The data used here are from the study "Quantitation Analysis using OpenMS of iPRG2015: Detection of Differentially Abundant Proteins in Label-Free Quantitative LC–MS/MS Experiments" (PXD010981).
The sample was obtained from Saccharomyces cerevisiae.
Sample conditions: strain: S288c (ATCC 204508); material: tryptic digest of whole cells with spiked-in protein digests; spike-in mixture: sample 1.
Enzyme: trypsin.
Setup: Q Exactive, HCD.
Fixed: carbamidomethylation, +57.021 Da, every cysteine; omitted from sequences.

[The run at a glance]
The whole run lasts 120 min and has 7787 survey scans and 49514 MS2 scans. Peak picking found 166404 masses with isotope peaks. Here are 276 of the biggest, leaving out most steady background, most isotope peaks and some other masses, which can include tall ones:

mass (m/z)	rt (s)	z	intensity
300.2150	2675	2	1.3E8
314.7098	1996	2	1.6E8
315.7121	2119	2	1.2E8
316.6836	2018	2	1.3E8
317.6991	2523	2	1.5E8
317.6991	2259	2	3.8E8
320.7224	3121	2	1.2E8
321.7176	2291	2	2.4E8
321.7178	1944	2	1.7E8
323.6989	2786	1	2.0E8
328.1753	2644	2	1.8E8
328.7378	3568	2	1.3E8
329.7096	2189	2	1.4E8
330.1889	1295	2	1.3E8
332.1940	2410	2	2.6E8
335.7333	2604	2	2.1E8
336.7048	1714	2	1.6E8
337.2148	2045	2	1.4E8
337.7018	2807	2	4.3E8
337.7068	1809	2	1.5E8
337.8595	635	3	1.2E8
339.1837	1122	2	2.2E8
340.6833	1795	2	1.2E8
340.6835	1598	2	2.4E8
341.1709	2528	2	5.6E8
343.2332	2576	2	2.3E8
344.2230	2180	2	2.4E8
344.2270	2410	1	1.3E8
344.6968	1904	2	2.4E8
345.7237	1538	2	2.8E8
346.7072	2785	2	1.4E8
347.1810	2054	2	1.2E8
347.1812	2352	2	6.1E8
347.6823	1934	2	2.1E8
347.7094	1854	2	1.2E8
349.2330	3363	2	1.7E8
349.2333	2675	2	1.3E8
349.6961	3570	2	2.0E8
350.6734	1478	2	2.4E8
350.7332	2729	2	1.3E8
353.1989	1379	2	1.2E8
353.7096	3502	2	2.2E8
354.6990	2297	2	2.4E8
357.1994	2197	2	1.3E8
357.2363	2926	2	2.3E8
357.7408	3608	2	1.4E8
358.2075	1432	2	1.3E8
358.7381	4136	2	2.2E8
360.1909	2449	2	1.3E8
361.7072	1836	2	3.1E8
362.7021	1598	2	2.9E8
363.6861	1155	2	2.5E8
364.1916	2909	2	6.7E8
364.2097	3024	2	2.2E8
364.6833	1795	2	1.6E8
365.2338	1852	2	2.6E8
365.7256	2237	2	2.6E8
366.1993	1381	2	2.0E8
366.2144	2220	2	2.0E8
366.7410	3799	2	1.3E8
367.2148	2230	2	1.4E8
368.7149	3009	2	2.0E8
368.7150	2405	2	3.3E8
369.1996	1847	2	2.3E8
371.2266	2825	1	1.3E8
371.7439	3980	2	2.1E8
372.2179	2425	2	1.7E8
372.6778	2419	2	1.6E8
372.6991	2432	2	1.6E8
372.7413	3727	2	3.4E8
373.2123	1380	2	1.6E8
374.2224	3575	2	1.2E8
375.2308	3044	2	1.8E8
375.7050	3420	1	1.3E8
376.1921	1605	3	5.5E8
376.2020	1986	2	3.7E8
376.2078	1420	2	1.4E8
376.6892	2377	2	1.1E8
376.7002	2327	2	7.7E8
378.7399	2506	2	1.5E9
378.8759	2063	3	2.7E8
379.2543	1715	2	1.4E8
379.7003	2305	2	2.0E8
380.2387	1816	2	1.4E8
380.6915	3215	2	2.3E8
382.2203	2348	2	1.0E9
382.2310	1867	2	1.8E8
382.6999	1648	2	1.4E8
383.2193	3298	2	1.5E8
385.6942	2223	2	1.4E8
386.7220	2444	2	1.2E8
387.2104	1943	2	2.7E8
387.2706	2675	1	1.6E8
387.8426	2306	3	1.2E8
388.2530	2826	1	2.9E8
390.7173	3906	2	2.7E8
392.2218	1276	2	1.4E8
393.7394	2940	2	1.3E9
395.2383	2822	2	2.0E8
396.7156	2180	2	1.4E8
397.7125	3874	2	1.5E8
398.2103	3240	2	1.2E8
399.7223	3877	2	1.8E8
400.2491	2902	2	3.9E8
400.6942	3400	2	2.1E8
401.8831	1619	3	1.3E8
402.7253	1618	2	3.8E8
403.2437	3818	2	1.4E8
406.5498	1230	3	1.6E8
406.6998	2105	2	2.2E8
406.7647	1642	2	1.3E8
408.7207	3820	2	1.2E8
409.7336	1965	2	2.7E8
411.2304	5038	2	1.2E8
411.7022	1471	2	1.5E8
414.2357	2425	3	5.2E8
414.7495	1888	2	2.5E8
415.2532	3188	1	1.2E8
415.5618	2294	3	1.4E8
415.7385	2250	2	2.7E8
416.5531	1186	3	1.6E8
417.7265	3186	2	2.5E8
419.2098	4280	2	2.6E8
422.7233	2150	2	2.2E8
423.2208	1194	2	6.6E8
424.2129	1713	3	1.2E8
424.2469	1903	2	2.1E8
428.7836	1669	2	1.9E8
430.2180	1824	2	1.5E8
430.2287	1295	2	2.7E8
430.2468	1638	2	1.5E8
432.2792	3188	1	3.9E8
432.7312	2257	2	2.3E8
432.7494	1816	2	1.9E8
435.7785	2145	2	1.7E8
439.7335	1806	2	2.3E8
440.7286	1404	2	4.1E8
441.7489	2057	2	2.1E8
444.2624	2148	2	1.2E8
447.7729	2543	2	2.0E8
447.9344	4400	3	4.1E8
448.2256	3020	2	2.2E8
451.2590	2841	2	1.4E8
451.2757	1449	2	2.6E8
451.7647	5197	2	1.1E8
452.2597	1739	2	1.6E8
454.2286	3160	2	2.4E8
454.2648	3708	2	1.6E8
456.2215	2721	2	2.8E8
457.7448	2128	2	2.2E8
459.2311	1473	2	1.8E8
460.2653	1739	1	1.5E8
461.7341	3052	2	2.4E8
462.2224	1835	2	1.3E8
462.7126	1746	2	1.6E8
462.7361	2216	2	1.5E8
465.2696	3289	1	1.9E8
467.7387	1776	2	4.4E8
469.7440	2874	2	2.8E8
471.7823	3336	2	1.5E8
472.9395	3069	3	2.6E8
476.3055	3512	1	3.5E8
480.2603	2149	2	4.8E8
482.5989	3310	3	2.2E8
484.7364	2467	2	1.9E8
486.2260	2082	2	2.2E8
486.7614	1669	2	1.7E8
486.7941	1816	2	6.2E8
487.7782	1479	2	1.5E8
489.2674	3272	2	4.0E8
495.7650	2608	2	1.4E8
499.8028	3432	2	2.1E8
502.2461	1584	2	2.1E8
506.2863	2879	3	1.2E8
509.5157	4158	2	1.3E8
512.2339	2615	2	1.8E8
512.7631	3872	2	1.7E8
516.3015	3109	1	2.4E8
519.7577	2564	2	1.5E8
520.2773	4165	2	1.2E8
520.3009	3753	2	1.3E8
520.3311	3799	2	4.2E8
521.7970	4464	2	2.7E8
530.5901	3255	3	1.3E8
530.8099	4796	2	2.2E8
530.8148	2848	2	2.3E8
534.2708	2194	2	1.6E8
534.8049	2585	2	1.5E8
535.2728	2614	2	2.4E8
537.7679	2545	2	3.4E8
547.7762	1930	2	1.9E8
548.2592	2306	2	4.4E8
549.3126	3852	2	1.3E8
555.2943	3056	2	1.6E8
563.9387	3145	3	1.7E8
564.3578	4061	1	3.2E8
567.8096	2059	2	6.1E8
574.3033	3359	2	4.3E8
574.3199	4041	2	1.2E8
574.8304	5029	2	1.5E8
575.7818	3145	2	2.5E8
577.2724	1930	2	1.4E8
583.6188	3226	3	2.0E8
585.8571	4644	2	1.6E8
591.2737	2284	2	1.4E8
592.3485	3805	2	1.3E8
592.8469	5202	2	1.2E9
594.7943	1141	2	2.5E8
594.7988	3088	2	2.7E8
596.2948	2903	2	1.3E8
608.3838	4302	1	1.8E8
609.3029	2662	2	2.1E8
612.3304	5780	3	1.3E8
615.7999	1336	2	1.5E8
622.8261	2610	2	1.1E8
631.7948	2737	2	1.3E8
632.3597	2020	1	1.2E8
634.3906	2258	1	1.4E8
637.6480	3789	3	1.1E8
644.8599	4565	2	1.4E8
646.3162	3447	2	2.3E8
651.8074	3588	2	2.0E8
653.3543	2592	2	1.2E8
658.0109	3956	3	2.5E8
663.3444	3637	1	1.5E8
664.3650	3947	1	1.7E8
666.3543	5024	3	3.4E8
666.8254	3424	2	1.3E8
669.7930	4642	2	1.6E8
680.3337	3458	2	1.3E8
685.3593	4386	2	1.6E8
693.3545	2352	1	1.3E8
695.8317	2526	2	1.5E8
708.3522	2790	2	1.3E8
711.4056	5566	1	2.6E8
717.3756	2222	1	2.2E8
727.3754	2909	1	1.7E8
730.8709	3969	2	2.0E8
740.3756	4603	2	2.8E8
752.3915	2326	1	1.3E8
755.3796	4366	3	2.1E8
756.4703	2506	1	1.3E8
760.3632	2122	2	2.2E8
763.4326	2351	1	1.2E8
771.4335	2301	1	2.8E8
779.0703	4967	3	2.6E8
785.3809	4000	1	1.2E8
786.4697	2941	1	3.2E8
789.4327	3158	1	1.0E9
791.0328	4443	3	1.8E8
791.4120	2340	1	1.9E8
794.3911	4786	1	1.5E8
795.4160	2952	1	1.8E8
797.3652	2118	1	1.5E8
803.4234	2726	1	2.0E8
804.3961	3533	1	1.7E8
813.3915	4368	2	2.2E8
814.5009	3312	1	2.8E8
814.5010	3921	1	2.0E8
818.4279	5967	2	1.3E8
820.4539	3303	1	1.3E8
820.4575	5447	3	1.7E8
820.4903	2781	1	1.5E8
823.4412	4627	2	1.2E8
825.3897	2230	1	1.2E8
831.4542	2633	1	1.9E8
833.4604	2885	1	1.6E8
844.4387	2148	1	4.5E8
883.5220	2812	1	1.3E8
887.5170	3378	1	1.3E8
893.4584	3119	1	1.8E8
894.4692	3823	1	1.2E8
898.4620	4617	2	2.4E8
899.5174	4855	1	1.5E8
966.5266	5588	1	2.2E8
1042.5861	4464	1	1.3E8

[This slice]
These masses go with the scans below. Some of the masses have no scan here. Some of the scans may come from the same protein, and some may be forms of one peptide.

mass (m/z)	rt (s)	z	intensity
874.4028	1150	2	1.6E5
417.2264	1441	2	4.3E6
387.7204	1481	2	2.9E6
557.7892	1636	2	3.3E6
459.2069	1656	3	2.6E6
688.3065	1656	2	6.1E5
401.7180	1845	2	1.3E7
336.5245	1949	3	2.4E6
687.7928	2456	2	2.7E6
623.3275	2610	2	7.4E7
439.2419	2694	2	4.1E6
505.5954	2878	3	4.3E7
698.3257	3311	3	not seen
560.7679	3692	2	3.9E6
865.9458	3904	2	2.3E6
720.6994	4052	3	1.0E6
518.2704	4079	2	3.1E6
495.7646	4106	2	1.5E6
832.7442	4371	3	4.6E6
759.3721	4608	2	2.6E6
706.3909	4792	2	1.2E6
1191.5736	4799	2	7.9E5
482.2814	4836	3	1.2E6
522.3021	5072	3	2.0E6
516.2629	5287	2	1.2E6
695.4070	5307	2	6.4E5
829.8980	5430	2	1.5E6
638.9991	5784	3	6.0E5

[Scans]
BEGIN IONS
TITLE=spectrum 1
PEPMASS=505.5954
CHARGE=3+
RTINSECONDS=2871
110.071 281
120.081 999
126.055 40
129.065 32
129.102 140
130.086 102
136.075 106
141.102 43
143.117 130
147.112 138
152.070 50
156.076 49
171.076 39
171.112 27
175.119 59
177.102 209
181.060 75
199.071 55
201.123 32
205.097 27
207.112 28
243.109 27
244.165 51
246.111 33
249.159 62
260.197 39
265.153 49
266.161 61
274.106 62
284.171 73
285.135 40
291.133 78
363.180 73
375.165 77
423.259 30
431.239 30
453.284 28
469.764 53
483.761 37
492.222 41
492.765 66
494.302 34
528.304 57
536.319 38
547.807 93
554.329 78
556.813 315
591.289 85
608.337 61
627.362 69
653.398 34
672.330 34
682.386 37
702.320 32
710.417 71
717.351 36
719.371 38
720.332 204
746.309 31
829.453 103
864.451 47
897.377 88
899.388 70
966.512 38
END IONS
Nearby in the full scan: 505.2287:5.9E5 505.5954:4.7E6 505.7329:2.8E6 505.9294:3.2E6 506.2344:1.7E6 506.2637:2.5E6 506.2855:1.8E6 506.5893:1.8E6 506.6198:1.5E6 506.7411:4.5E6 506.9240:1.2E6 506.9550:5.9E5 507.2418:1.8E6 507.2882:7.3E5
What each peak is: no ion series assigned
Top hit: unassigned

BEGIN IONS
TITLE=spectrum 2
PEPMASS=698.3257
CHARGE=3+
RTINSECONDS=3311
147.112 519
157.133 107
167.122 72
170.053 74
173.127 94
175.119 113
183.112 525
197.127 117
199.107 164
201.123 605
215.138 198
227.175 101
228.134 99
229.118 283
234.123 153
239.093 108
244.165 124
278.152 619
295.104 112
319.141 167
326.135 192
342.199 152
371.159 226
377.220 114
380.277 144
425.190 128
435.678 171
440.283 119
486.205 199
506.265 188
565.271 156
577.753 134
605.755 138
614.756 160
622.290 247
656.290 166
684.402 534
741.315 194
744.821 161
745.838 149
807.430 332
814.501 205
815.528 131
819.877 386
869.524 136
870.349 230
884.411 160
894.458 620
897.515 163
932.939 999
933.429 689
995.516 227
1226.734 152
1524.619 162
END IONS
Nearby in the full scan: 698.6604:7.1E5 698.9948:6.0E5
What each peak is:
y1 147.112
internal TL-H2O 197.127
a2 201.123
internal TL 215.138
b2 229.118
y2 278.152
internal LEV 342.199
y3 377.220
y4 506.265
b5-H2O 565.271
y16+++ 622.290
internal PEQRDD 741.315
y7 807.430
y14++ 819.877
y15++ 884.411
y8 894.458
y16++ 932.939
y9 995.516
Top hit: LDPEQRDDETSSTLEVMK, high, 99%

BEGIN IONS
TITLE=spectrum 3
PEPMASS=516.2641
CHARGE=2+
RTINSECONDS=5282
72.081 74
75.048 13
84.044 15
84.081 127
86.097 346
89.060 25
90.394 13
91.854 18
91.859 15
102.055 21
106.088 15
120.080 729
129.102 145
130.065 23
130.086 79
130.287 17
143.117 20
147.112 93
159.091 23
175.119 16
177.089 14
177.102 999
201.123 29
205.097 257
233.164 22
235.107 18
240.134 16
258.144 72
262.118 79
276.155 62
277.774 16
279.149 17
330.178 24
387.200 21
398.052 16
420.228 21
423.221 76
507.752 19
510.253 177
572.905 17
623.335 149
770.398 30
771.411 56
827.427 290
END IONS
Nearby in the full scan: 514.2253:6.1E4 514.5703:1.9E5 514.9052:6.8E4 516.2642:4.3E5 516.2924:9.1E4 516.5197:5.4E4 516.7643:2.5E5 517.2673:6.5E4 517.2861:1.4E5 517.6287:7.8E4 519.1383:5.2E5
What each peak is:
Imm-E-H2O 84.044
Imm-K-NH3 84.081
Imm-L/I 86.097
Imm-E 102.055
Imm-F 120.080
y1-H2O 129.102
y1-NH3 130.086
y1 147.112
a2 177.102
internal LS 201.123
b2 205.097
internal SF 235.107
y2-H2O 258.144
b3 262.118
y2 276.155
y3 423.221
parent-NH3++ 507.752
y4 510.253
y5 623.335
y7 827.427
Top hit: GFGFLSFEK, high, 99%

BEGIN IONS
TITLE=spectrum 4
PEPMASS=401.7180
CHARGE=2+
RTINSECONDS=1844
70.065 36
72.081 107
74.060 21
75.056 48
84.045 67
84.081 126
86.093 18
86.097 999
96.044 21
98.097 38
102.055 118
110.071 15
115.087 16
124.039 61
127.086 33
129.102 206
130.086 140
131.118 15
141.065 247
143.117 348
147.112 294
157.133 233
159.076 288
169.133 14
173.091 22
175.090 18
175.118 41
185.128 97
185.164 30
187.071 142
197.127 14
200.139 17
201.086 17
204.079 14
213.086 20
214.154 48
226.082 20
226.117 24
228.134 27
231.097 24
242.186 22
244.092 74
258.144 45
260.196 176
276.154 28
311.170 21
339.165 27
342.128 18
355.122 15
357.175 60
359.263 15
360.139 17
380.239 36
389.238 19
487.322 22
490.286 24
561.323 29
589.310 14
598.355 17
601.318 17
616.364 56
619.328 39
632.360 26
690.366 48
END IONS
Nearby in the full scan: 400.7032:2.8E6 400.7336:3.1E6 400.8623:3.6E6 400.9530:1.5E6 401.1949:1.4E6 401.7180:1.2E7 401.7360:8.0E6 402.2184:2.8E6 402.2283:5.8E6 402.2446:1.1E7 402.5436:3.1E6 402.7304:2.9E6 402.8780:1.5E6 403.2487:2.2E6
What each peak is:
Imm-E-H2O 84.045
Imm-K-NH3 84.081
Imm-L/I 86.097
Imm-E 102.055
y1-H2O 129.102
y1-NH3 130.086
y1 147.112
a2 159.076
b2 187.071
internal NI-CO 200.139
internal EN-H2O 226.082
internal NI 228.134
y2-H2O 242.186
internal EN 244.092
y2 260.196
internal ENI-H2O 339.165
internal ENI 357.175
y4 487.322
y5-H2O 598.355
y5 616.364
Top hit: GEENIIK, very low, 20%; else GEENLIK, very low, 20%
These differ only by I and L, which have the same mass.

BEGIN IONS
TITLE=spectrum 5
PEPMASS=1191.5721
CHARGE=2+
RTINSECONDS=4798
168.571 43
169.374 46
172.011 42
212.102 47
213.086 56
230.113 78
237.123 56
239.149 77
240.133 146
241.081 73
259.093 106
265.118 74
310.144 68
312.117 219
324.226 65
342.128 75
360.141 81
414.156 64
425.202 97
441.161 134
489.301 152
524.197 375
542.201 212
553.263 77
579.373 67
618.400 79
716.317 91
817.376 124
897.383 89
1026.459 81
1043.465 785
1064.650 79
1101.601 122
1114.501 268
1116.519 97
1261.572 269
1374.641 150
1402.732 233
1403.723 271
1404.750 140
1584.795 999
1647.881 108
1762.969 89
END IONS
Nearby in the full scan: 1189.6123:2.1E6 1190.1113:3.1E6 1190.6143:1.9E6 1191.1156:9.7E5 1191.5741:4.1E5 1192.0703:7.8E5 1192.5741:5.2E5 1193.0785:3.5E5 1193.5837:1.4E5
What each peak is:
internal TQ-H2O 212.102
internal TQ 230.113
internal TY-CO 237.123
internal EE-H2O 241.081
internal EE 259.093
internal TY 265.118
b3 312.117
internal PII 324.226
internal EET-H2O 342.128
internal EET 360.141
y3 425.202
b4 441.161
b5-H2O 524.197
b5 542.201
y4 553.263
y5 716.317
y6 817.376
y8 1043.465
y9 1114.501
y10 1261.572
y11 1374.641
y13 1584.795
Top hit: (pyro)-QAEETQKPIIFAPETYQYDK, high, 99%

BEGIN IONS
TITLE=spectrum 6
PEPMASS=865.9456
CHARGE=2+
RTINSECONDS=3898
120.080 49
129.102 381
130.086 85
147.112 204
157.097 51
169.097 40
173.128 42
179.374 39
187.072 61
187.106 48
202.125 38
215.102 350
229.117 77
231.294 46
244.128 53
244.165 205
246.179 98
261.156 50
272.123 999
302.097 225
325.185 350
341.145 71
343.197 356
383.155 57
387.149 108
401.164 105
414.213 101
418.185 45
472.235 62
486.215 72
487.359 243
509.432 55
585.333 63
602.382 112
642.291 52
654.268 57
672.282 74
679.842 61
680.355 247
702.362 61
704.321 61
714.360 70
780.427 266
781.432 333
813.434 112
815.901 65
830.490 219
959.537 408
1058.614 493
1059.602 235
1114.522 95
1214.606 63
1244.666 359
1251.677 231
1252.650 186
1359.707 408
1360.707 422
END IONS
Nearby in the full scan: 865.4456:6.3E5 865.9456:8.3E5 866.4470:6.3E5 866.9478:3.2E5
What each peak is: no ion series assigned
Top hit: no reliable match

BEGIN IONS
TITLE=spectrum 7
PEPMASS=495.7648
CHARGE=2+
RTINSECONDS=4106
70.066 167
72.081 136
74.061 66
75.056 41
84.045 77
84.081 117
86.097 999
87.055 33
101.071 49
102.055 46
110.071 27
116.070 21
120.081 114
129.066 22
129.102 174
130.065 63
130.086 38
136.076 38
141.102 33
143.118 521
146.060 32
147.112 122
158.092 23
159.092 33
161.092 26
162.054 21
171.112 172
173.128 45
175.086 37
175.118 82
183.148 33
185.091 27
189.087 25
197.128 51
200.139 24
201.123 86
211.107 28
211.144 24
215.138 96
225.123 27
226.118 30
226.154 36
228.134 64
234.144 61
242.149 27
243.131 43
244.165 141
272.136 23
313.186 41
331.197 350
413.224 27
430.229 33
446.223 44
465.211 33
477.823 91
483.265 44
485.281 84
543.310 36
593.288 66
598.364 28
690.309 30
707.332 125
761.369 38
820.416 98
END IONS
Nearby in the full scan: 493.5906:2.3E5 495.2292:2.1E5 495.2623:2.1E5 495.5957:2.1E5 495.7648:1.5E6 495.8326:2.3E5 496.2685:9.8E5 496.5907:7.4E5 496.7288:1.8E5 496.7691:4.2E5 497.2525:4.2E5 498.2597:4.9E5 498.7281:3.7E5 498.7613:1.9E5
What each peak is:
Imm-P 70.066
Imm-K-NH3 84.081
Imm-L/I 86.097
Imm-N 87.055
Imm-F 120.081
y1-H2O 129.102
y1-NH3 130.086
a2 143.118
y1 147.112
b2 171.112
internal PS 185.091
internal LN-CO 200.139
internal LN 228.134
y2 234.144
y3-H2O 313.186
y3 331.197
y4 446.223
y5 593.288
y6-NH3 690.309
y6 707.332
y7 820.416
Top hit: GILNFDPSK, high, 99%

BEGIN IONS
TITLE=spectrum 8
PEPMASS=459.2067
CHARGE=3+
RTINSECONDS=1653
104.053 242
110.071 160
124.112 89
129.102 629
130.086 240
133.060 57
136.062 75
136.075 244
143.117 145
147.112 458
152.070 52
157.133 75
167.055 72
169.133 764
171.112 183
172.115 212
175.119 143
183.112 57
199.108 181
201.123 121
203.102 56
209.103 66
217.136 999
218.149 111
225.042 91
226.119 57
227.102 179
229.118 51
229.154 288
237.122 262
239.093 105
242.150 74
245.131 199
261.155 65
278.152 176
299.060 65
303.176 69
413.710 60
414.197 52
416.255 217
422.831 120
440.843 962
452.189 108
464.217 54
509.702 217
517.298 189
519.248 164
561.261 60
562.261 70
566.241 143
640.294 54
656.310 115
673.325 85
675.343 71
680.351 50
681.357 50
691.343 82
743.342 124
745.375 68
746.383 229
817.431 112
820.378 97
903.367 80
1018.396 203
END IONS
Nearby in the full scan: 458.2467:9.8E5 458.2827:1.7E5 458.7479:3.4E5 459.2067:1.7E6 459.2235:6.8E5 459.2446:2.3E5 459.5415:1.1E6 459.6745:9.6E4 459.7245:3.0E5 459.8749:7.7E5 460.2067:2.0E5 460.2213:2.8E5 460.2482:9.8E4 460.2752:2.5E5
What each peak is:
Imm-M 104.053
Imm-H 110.071
y1-H2O 129.102
y1-NH3 130.086
y1 147.112
a2 217.136
b2 245.131
y2 261.155
y8++ 452.189
y9++ 509.702
y5 519.248
y10++ 566.241
y6 656.310
y7 743.342
y8 903.367
y9 1018.396
Top hit: IMIDCSHGNSNK, high, 99%

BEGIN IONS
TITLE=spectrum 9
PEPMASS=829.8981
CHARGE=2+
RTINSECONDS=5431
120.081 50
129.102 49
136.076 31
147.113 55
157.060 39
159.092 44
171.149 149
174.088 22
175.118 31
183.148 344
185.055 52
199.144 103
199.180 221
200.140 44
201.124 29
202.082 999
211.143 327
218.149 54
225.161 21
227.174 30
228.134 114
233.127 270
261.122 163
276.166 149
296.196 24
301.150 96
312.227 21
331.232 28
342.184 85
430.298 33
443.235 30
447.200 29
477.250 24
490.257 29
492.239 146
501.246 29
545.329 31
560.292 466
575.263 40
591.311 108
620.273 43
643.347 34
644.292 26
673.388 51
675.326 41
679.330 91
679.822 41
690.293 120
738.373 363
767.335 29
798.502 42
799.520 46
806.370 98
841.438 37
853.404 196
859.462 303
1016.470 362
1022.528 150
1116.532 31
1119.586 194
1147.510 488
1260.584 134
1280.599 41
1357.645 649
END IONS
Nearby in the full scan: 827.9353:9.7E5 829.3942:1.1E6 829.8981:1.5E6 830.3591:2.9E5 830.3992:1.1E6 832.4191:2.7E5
What each peak is: no ion series assigned
Top hit: unidentified

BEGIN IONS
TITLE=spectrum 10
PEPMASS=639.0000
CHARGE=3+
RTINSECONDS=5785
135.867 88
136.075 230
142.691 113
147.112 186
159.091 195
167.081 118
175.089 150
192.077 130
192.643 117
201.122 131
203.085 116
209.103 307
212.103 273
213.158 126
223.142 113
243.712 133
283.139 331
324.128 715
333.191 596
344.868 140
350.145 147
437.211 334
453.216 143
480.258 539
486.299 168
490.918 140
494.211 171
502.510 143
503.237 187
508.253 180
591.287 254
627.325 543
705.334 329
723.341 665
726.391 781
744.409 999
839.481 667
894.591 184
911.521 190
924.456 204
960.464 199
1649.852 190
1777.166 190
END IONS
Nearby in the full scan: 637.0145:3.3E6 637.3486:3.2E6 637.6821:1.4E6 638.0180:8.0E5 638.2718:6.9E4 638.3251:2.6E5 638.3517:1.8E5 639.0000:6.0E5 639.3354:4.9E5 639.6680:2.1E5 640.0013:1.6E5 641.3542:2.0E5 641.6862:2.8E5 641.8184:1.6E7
What each peak is:
y1 147.112
Imm-W 159.091
b2 209.103
internal NP 212.103
internal IV 213.158
internal PNA 283.139
b3 324.128
y2 333.191
b4 437.211
y3 480.258
b10++ 503.237
b5 508.253
b6-H2O 591.287
y4 627.325
b7-H2O 705.334
b7 723.341
y5 726.391
y6 839.481
Top hit: AHDIATNPNAAIVFFWK, high, 99%

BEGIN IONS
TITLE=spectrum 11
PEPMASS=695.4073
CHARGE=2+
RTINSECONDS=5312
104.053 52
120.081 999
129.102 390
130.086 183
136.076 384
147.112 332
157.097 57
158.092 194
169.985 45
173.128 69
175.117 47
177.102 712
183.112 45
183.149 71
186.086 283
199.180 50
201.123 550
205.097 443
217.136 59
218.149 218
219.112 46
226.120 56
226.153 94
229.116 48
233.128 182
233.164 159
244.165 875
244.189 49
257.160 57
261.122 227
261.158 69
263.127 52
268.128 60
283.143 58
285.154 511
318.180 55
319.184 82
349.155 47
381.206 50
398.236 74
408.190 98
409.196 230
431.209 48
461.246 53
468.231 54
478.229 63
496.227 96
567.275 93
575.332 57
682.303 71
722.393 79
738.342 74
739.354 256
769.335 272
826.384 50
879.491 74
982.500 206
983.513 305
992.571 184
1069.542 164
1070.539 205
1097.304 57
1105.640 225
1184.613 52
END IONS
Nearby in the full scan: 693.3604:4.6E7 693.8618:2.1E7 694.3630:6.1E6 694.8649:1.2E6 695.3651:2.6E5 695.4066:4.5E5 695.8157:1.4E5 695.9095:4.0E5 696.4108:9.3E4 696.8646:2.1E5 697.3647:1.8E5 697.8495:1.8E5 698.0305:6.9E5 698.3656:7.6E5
What each peak is:
y1-H2O 129.102
y1-NH3 130.086
Imm-Y 136.076
y1 147.112
a2 158.092
b2 186.086
a3 257.160
b3-NH3 268.128
b3 285.154
b4-NH3 381.206
b4 398.236
y7 879.491
y8 992.571
y9 1105.640
Top hit: NAVILNYQTLLK, fairly high, 90%

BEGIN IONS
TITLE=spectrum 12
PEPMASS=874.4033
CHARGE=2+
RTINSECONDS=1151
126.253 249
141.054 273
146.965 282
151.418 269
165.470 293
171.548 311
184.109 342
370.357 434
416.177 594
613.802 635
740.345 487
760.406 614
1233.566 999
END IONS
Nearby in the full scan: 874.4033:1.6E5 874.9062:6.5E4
What each peak is:
b4 416.177
y11 1233.566
Top hit: ATNEVGNSDEQDNKVK, low, 60%

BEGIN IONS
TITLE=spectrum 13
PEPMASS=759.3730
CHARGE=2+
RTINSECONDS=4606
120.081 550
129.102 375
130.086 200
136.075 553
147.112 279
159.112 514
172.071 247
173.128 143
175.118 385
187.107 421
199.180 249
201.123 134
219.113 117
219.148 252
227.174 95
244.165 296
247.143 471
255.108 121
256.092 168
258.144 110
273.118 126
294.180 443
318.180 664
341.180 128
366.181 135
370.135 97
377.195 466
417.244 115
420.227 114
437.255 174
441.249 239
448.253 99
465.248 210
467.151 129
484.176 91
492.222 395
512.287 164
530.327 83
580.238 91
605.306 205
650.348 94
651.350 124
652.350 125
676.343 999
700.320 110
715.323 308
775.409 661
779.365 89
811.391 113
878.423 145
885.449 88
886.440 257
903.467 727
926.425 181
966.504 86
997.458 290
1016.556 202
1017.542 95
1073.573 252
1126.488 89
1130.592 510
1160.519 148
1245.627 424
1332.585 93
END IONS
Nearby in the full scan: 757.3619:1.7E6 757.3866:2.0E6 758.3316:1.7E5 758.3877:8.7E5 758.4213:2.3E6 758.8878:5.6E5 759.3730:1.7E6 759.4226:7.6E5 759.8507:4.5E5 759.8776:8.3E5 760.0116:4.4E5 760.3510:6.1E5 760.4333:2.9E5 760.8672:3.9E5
What each peak is:
b2 172.071
y1 175.118
b3-H2O 255.108
b3-NH3 256.092
b3 273.118
b4-H2O 370.135
y3 377.195
b6-H2O 484.176
y4 492.222
y5 605.306
y6 676.343
y7 775.409
y8-NH3 886.440
y8 903.467
y9 1016.556
y10 1073.573
y11 1130.592
y12 1245.627
Top hit: NGTDGGLQVAIDAMR, high, 99%

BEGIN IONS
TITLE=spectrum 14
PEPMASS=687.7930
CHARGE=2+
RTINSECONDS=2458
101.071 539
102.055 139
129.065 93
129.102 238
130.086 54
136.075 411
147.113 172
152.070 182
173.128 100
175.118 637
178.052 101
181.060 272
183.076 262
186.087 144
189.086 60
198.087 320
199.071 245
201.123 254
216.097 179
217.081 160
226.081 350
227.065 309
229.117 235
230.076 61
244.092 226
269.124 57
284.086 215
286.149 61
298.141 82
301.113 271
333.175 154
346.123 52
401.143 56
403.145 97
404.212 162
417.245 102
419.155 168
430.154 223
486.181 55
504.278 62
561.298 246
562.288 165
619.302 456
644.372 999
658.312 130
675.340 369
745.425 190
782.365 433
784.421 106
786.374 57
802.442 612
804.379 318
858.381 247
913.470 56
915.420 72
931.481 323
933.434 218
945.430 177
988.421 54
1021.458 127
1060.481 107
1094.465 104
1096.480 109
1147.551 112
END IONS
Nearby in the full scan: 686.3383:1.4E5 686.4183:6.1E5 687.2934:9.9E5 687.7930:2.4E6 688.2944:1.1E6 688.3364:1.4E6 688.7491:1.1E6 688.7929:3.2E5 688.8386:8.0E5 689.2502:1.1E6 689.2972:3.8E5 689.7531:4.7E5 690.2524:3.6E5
What each peak is:
a1 102.055
y1-H2O 129.102
y1-NH3 130.086
Imm-Y 136.075
y1 147.113
b2-H2O 183.076
internal GGT-H2O 198.087
internal GGT 216.097
internal AND 301.113
y3 333.175
y4 404.212
b4 430.154
y6 562.288
y7 619.302
y8 782.365
y9 945.430
Top hit: (ac)-SANDYYGGTAGEK, high, 98%

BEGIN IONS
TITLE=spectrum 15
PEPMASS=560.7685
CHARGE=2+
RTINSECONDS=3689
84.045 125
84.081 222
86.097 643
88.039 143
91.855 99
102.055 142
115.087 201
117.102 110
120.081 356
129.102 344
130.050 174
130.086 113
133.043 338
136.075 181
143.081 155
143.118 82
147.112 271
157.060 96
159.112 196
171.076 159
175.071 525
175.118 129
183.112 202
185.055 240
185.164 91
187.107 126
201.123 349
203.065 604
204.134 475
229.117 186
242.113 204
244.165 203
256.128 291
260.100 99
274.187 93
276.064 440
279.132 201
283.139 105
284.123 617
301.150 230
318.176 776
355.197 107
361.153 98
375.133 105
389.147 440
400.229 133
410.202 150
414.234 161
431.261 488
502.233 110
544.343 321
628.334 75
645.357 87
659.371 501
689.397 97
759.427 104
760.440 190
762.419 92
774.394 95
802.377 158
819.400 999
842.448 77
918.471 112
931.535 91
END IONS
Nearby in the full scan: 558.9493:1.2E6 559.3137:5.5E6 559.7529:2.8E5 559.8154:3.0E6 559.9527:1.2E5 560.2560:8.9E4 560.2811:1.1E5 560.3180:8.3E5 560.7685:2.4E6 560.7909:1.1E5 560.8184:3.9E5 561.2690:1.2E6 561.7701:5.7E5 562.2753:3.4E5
What each peak is:
Imm-K-NH3 84.081
Imm-L/I 86.097
a1 88.039
y1-H2O 129.102
y1-NH3 130.086
Imm-C(cam) 133.043
y1 147.112
a2 175.071
b2-H2O 185.055
y2-NH3 187.107
internal DI-CO 201.123
b2 203.065
y2 204.134
internal DI 229.117
internal CD 276.064
b3-H2O 284.123
y3-NH3 301.150
y3 318.176
internal VCD 375.133
internal CDI 389.147
y7++ 410.202
y4-NH3 414.234
y4 431.261
internal CDIL 502.233
y5 544.343
y6 659.371
y7-NH3 802.377
y7 819.400
y8 918.471
Top hit: DSVCDILNGK, high, 99%

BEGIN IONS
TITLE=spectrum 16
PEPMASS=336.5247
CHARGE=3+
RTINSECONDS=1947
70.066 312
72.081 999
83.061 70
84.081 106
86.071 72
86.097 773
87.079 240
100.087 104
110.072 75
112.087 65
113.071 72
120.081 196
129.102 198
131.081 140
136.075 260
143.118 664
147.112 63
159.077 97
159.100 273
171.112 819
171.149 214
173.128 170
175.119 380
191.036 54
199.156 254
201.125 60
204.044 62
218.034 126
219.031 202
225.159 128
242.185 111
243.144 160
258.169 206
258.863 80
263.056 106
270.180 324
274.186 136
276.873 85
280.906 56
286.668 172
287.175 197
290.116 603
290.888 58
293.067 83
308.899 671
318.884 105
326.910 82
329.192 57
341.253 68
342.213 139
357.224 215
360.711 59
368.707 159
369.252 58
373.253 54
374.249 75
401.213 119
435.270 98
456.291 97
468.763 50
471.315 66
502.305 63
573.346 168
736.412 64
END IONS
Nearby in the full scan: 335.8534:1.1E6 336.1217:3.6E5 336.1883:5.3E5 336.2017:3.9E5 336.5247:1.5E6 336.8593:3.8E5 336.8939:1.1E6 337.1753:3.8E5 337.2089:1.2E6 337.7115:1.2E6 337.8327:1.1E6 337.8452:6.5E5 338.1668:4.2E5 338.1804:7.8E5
What each peak is:
Imm-P 70.066
Imm-K-NH3 84.081
Imm-H 110.072
Imm-R-NH3 112.087
y1 175.119
b5++ 368.707
b5 736.412
Top hit: KWQHRPR, very low, 30%

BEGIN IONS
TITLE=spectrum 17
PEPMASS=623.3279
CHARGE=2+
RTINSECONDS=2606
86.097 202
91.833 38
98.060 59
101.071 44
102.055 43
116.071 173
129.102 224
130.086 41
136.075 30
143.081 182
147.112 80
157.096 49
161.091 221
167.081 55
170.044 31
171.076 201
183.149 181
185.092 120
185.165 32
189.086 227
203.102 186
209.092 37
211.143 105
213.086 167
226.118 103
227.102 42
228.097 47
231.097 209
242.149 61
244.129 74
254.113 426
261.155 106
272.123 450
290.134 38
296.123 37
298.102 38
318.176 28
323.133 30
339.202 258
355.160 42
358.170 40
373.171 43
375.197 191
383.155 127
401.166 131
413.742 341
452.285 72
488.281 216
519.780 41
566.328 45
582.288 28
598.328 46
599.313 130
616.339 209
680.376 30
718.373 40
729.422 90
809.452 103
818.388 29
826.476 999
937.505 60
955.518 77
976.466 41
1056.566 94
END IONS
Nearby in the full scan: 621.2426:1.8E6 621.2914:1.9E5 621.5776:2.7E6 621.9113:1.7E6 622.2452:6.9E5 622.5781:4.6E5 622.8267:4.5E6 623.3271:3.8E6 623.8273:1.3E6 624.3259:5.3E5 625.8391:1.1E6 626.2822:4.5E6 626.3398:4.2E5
What each peak is:
Imm-L/I 86.097
Imm-Q 101.071
Imm-E 102.055
y1-H2O 129.102
y1-NH3 130.086
y1 147.112
a2 161.091
b2-H2O 171.076
internal PI-CO 183.149
internal TT-H2O 185.092
b2 189.086
internal TT 203.102
internal EP-H2O 209.092
internal PI 211.143
internal TE-H2O 213.086
internal EP 227.102
internal TE 231.097
internal IQ 242.149
y2-NH3 244.129
y2 261.155
b3-H2O 272.123
b3 290.134
internal PIQ 339.202
y3-NH3 358.170
y3 375.197
b4-H2O 401.166
y7++ 413.742
internal PIQL 452.285
y4 488.281
y9-H2O++ 519.780
internal PIQLN 566.328
y5-NH3 599.313
y5 616.339
y6 729.422
y7-NH3 809.452
y7 826.476
y8-H2O 937.505
y8 955.518
y9 1056.566
Top hit: STTEPIQLNNK at M+1, fairly high, 90%

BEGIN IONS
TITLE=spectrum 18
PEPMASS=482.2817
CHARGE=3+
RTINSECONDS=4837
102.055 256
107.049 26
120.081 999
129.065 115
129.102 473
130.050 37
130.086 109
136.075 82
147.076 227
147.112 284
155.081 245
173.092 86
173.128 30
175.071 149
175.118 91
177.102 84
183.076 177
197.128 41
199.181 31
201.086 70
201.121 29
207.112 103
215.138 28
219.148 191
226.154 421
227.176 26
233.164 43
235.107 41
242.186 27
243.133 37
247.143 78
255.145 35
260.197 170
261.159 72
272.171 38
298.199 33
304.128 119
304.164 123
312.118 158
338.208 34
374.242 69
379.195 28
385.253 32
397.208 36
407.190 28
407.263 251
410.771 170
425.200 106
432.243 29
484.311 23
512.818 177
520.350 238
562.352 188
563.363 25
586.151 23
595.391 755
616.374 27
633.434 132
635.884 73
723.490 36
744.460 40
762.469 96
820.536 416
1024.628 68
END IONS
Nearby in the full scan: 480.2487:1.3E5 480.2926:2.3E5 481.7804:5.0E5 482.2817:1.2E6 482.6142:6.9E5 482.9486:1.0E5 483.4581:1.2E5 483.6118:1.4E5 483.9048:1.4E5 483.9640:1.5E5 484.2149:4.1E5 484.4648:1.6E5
What each peak is:
Imm-F 120.081
a2 147.076
b2 175.071
y1 175.118
internal LL-CO 199.181
internal SF-CO 207.112
internal FV-CO 219.148
internal PK 226.154
internal LL 227.176
internal SF 235.107
internal FV 247.143
y2-NH3 255.145
y2 272.171
y5++ 298.199
b3-H2O 304.128
internal FVG 304.164
y3 385.253
y7++ 410.771
y8++ 484.311
y9++ 512.818
y10++ 562.352
y5 595.391
y11++ 635.884
y6 723.490
y7 820.536
y9 1024.628
Top hit: SSFVGFPKPLLPR, high, 99%

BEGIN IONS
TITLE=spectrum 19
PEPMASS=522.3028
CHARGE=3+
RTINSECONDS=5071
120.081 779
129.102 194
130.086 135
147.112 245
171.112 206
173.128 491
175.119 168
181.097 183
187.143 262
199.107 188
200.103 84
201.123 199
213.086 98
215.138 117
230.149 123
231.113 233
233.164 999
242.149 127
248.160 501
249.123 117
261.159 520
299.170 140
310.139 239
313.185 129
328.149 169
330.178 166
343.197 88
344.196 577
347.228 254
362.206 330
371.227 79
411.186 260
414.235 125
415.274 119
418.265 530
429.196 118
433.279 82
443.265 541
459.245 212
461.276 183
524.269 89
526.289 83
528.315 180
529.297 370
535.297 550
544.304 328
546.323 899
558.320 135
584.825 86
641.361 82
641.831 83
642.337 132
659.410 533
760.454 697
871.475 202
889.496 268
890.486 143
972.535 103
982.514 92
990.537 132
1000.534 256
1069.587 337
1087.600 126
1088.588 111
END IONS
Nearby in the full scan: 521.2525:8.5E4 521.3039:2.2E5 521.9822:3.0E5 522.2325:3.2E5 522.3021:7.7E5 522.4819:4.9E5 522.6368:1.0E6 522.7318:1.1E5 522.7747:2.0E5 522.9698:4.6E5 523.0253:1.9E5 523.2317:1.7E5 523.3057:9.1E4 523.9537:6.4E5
What each peak is: no ion series assigned
Top hit: unidentified

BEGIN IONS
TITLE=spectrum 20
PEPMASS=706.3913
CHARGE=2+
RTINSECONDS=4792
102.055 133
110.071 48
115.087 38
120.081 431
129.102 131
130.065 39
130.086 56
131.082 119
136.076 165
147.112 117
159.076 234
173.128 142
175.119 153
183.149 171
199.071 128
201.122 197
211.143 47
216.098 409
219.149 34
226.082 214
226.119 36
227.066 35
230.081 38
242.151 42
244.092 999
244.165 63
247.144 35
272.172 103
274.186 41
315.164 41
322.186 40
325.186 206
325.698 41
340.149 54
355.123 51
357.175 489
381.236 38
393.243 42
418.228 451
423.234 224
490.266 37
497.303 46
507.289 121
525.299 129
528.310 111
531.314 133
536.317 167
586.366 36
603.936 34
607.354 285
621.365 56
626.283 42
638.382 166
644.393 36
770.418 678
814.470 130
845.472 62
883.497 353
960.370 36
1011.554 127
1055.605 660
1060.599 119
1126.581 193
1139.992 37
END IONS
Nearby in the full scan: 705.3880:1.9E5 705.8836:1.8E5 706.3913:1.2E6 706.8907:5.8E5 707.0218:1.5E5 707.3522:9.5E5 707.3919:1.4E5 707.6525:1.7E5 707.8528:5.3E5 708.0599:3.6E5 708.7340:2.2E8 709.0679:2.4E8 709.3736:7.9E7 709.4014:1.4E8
What each peak is:
Imm-E 102.055
y1-H2O 129.102
y1-NH3 130.086
y1 147.112
internal SL-CO 173.128
internal IP-CO 183.149
internal SL 201.122
internal IP 211.143
a2 216.098
b2-H2O 226.082
b2-NH3 227.066
b2 244.092
internal INS 315.164
internal PIN 325.186
b3-NH3 340.149
b3 357.175
y4 418.228
y8++ 423.234
internal PINSL 525.299
y10++ 528.310
y5 531.314
internal PINSLL 638.382
y6 644.393
y8 845.472
y10 1055.605
Top hit: NEIPINSLLPSSK, high, 99%

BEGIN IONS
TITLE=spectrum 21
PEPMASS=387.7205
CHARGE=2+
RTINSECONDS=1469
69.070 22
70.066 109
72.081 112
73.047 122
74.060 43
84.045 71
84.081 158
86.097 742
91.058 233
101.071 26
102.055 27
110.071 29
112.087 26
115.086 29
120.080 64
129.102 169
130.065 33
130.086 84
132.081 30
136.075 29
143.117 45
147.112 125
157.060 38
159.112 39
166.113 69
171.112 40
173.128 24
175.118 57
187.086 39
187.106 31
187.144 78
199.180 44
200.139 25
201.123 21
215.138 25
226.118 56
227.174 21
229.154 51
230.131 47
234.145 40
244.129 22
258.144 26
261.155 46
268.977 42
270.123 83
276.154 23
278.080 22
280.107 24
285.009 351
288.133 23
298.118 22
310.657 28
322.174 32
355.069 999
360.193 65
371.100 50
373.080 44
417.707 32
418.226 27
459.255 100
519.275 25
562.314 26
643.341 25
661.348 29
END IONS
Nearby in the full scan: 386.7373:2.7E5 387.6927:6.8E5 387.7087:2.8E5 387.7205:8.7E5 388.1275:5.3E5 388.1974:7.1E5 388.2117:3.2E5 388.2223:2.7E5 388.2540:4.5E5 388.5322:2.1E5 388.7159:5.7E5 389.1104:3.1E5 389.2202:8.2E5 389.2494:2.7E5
What each peak is:
Imm-T 74.060
Imm-E-H2O 84.045
Imm-K-NH3 84.081
Imm-L/I 86.097
Imm-E 102.055
y1-H2O 129.102
y1-NH3 130.086
a2 143.117
y1 147.112
b2 171.112
y2-NH3 244.129
y2 261.155
y6-H2O++ 322.174
y6-H2O 643.341
y6 661.348
Top hit: LGTLENK, medium, 75%; else ISEALNK, very low, 15%
More than one sequence is compatible with the scan.

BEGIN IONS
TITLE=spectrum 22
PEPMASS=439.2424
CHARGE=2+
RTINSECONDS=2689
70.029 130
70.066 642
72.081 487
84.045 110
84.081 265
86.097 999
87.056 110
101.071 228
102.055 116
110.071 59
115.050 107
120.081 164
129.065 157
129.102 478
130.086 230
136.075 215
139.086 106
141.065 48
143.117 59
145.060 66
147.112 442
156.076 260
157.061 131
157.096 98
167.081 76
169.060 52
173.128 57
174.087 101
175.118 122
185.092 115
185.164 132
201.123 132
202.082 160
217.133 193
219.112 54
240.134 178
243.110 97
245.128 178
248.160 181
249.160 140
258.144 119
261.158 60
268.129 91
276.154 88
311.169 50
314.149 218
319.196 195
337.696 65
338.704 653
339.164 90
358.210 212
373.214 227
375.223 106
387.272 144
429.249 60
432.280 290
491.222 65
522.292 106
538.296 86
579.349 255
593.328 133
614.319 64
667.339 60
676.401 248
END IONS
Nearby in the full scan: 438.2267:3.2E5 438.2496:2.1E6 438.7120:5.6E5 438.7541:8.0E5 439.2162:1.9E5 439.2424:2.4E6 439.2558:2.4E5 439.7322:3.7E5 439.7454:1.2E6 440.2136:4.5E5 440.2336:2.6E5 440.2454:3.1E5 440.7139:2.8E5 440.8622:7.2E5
What each peak is:
Imm-P 70.066
Imm-K-NH3 84.081
Imm-L/I 86.097
a2 87.056
b2 115.050
Imm-F 120.081
y1-H2O 129.102
y1-NH3 130.086
internal GS 145.060
y1 147.112
internal SP-CO 157.096
internal SP-H2O 167.081
a3 174.087
internal SP 185.092
b3 202.082
internal PF-CO 217.133
internal PF 245.128
y2 248.160
internal FL 261.158
y3 319.196
y6++ 338.704
internal PFL 358.210
y7-H2O++ 373.214
internal PFLA 429.249
y4 432.280
y5 579.349
y6 676.401
Top hit: GGSPFLATK, high, 99%

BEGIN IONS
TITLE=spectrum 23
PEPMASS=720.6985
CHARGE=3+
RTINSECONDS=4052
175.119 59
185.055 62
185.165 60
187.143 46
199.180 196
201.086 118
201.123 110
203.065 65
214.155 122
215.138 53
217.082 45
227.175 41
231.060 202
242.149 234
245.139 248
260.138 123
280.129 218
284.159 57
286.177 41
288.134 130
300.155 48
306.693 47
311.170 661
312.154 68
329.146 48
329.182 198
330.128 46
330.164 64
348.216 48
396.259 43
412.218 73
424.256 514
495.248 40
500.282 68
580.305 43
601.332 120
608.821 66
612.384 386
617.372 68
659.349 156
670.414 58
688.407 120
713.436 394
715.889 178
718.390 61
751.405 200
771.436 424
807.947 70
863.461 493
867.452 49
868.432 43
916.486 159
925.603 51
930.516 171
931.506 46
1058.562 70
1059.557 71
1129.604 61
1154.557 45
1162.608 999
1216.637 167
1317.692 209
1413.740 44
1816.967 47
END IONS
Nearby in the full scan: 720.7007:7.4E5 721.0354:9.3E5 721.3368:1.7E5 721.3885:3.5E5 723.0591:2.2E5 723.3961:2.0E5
What each peak is:
a2 203.065
b2 231.060
internal TLA 286.177
internal DTL-H2O 312.154
b3 330.128
internal DTL 330.164
y11++ 608.821
y5 617.372
y12++ 659.349
y6 688.407
y13++ 715.889
y14++ 751.405
y15++ 807.947
y8 930.516
y9 1058.562
y9 isotope 1059.557
y10 1129.604
y11 1216.637
y12 1317.692
y13-NH3 1413.740
Top hit: DDVDTLALTSAQNQANSLRK, high, 99%

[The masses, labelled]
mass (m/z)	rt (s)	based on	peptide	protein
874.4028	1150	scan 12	ATNEVGNSDEQDNKVK (uncertain)	MON2, if the peptide is right
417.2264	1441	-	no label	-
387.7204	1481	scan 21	LGTLENK (uncertain)	IMP4, if the peptide is right
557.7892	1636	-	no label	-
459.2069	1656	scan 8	IMIDCSHGNSNK	ARO3
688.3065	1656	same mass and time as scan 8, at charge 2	IMIDCSHGNSNK	ARO3
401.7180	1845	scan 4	GEENIIK (only a guess)	ARO3 (or a close relative), if the peptide is right
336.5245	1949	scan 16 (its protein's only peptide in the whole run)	KWQHRPR (only a guess)	HIR3, if the peptide is right (rests on one peptide)
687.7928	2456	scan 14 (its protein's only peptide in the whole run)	(ac)-SANDYYGGTAGEK	CPP1 (rests on one peptide)
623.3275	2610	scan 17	STTEPIQLNNK at M+1	TY1B-ML2 (or a close relative)
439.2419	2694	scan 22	GGSPFLATK	PAM18
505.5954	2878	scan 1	no label	-
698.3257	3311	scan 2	LDPEQRDDETSSTLEVMK	RRP14
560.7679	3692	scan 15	DSVCDILNGK	ARO3
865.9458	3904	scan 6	no label	-
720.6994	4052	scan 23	DDVDTLALTSAQNQANSLRK	SUM1
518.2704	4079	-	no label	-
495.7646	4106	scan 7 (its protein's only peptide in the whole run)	GILNFDPSK	PTA1 (rests on one peptide)
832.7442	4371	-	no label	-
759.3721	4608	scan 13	NGTDGGLQVAIDAMR	ARO3
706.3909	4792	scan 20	NEIPINSLLPSSK	SUM1
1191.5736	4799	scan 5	(pyro)-QAEETQKPIIFAPETYQYDK	PDX3
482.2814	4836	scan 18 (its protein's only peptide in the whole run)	SSFVGFPKPLLPR	KSP1 (rests on one peptide)
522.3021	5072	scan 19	no label	-
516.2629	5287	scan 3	GFGFLSFEK	HRP1
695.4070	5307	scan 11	NAVILNYQTLLK	MON2
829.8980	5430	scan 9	no label	-
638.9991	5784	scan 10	AHDIATNPNAAIVFFWK	PDX3

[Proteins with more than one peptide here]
- Scans 5 and 10: 2 peptides of Pyridoxamine 5'-phosphate oxidase (PDX3, P38075). These scans cover residues 4-23 and 97-113 of its 228 residues.
- Scans 8, 13 and 15: 3 peptides of Phospho-2-dehydro-3-deoxyheptonate aldolase, phenylalanine-inhibited (ARO3, P14843). These scans cover residues 50-59, 195-209 and 275-286 of its 370 residues. Scan 4 may belong here too.
- Scans 20 and 23: 2 peptides of Suppressor of mar1-1 protein (SUM1, P46676). These scans cover residues 24-43 and 360-372 of its 1062 residues.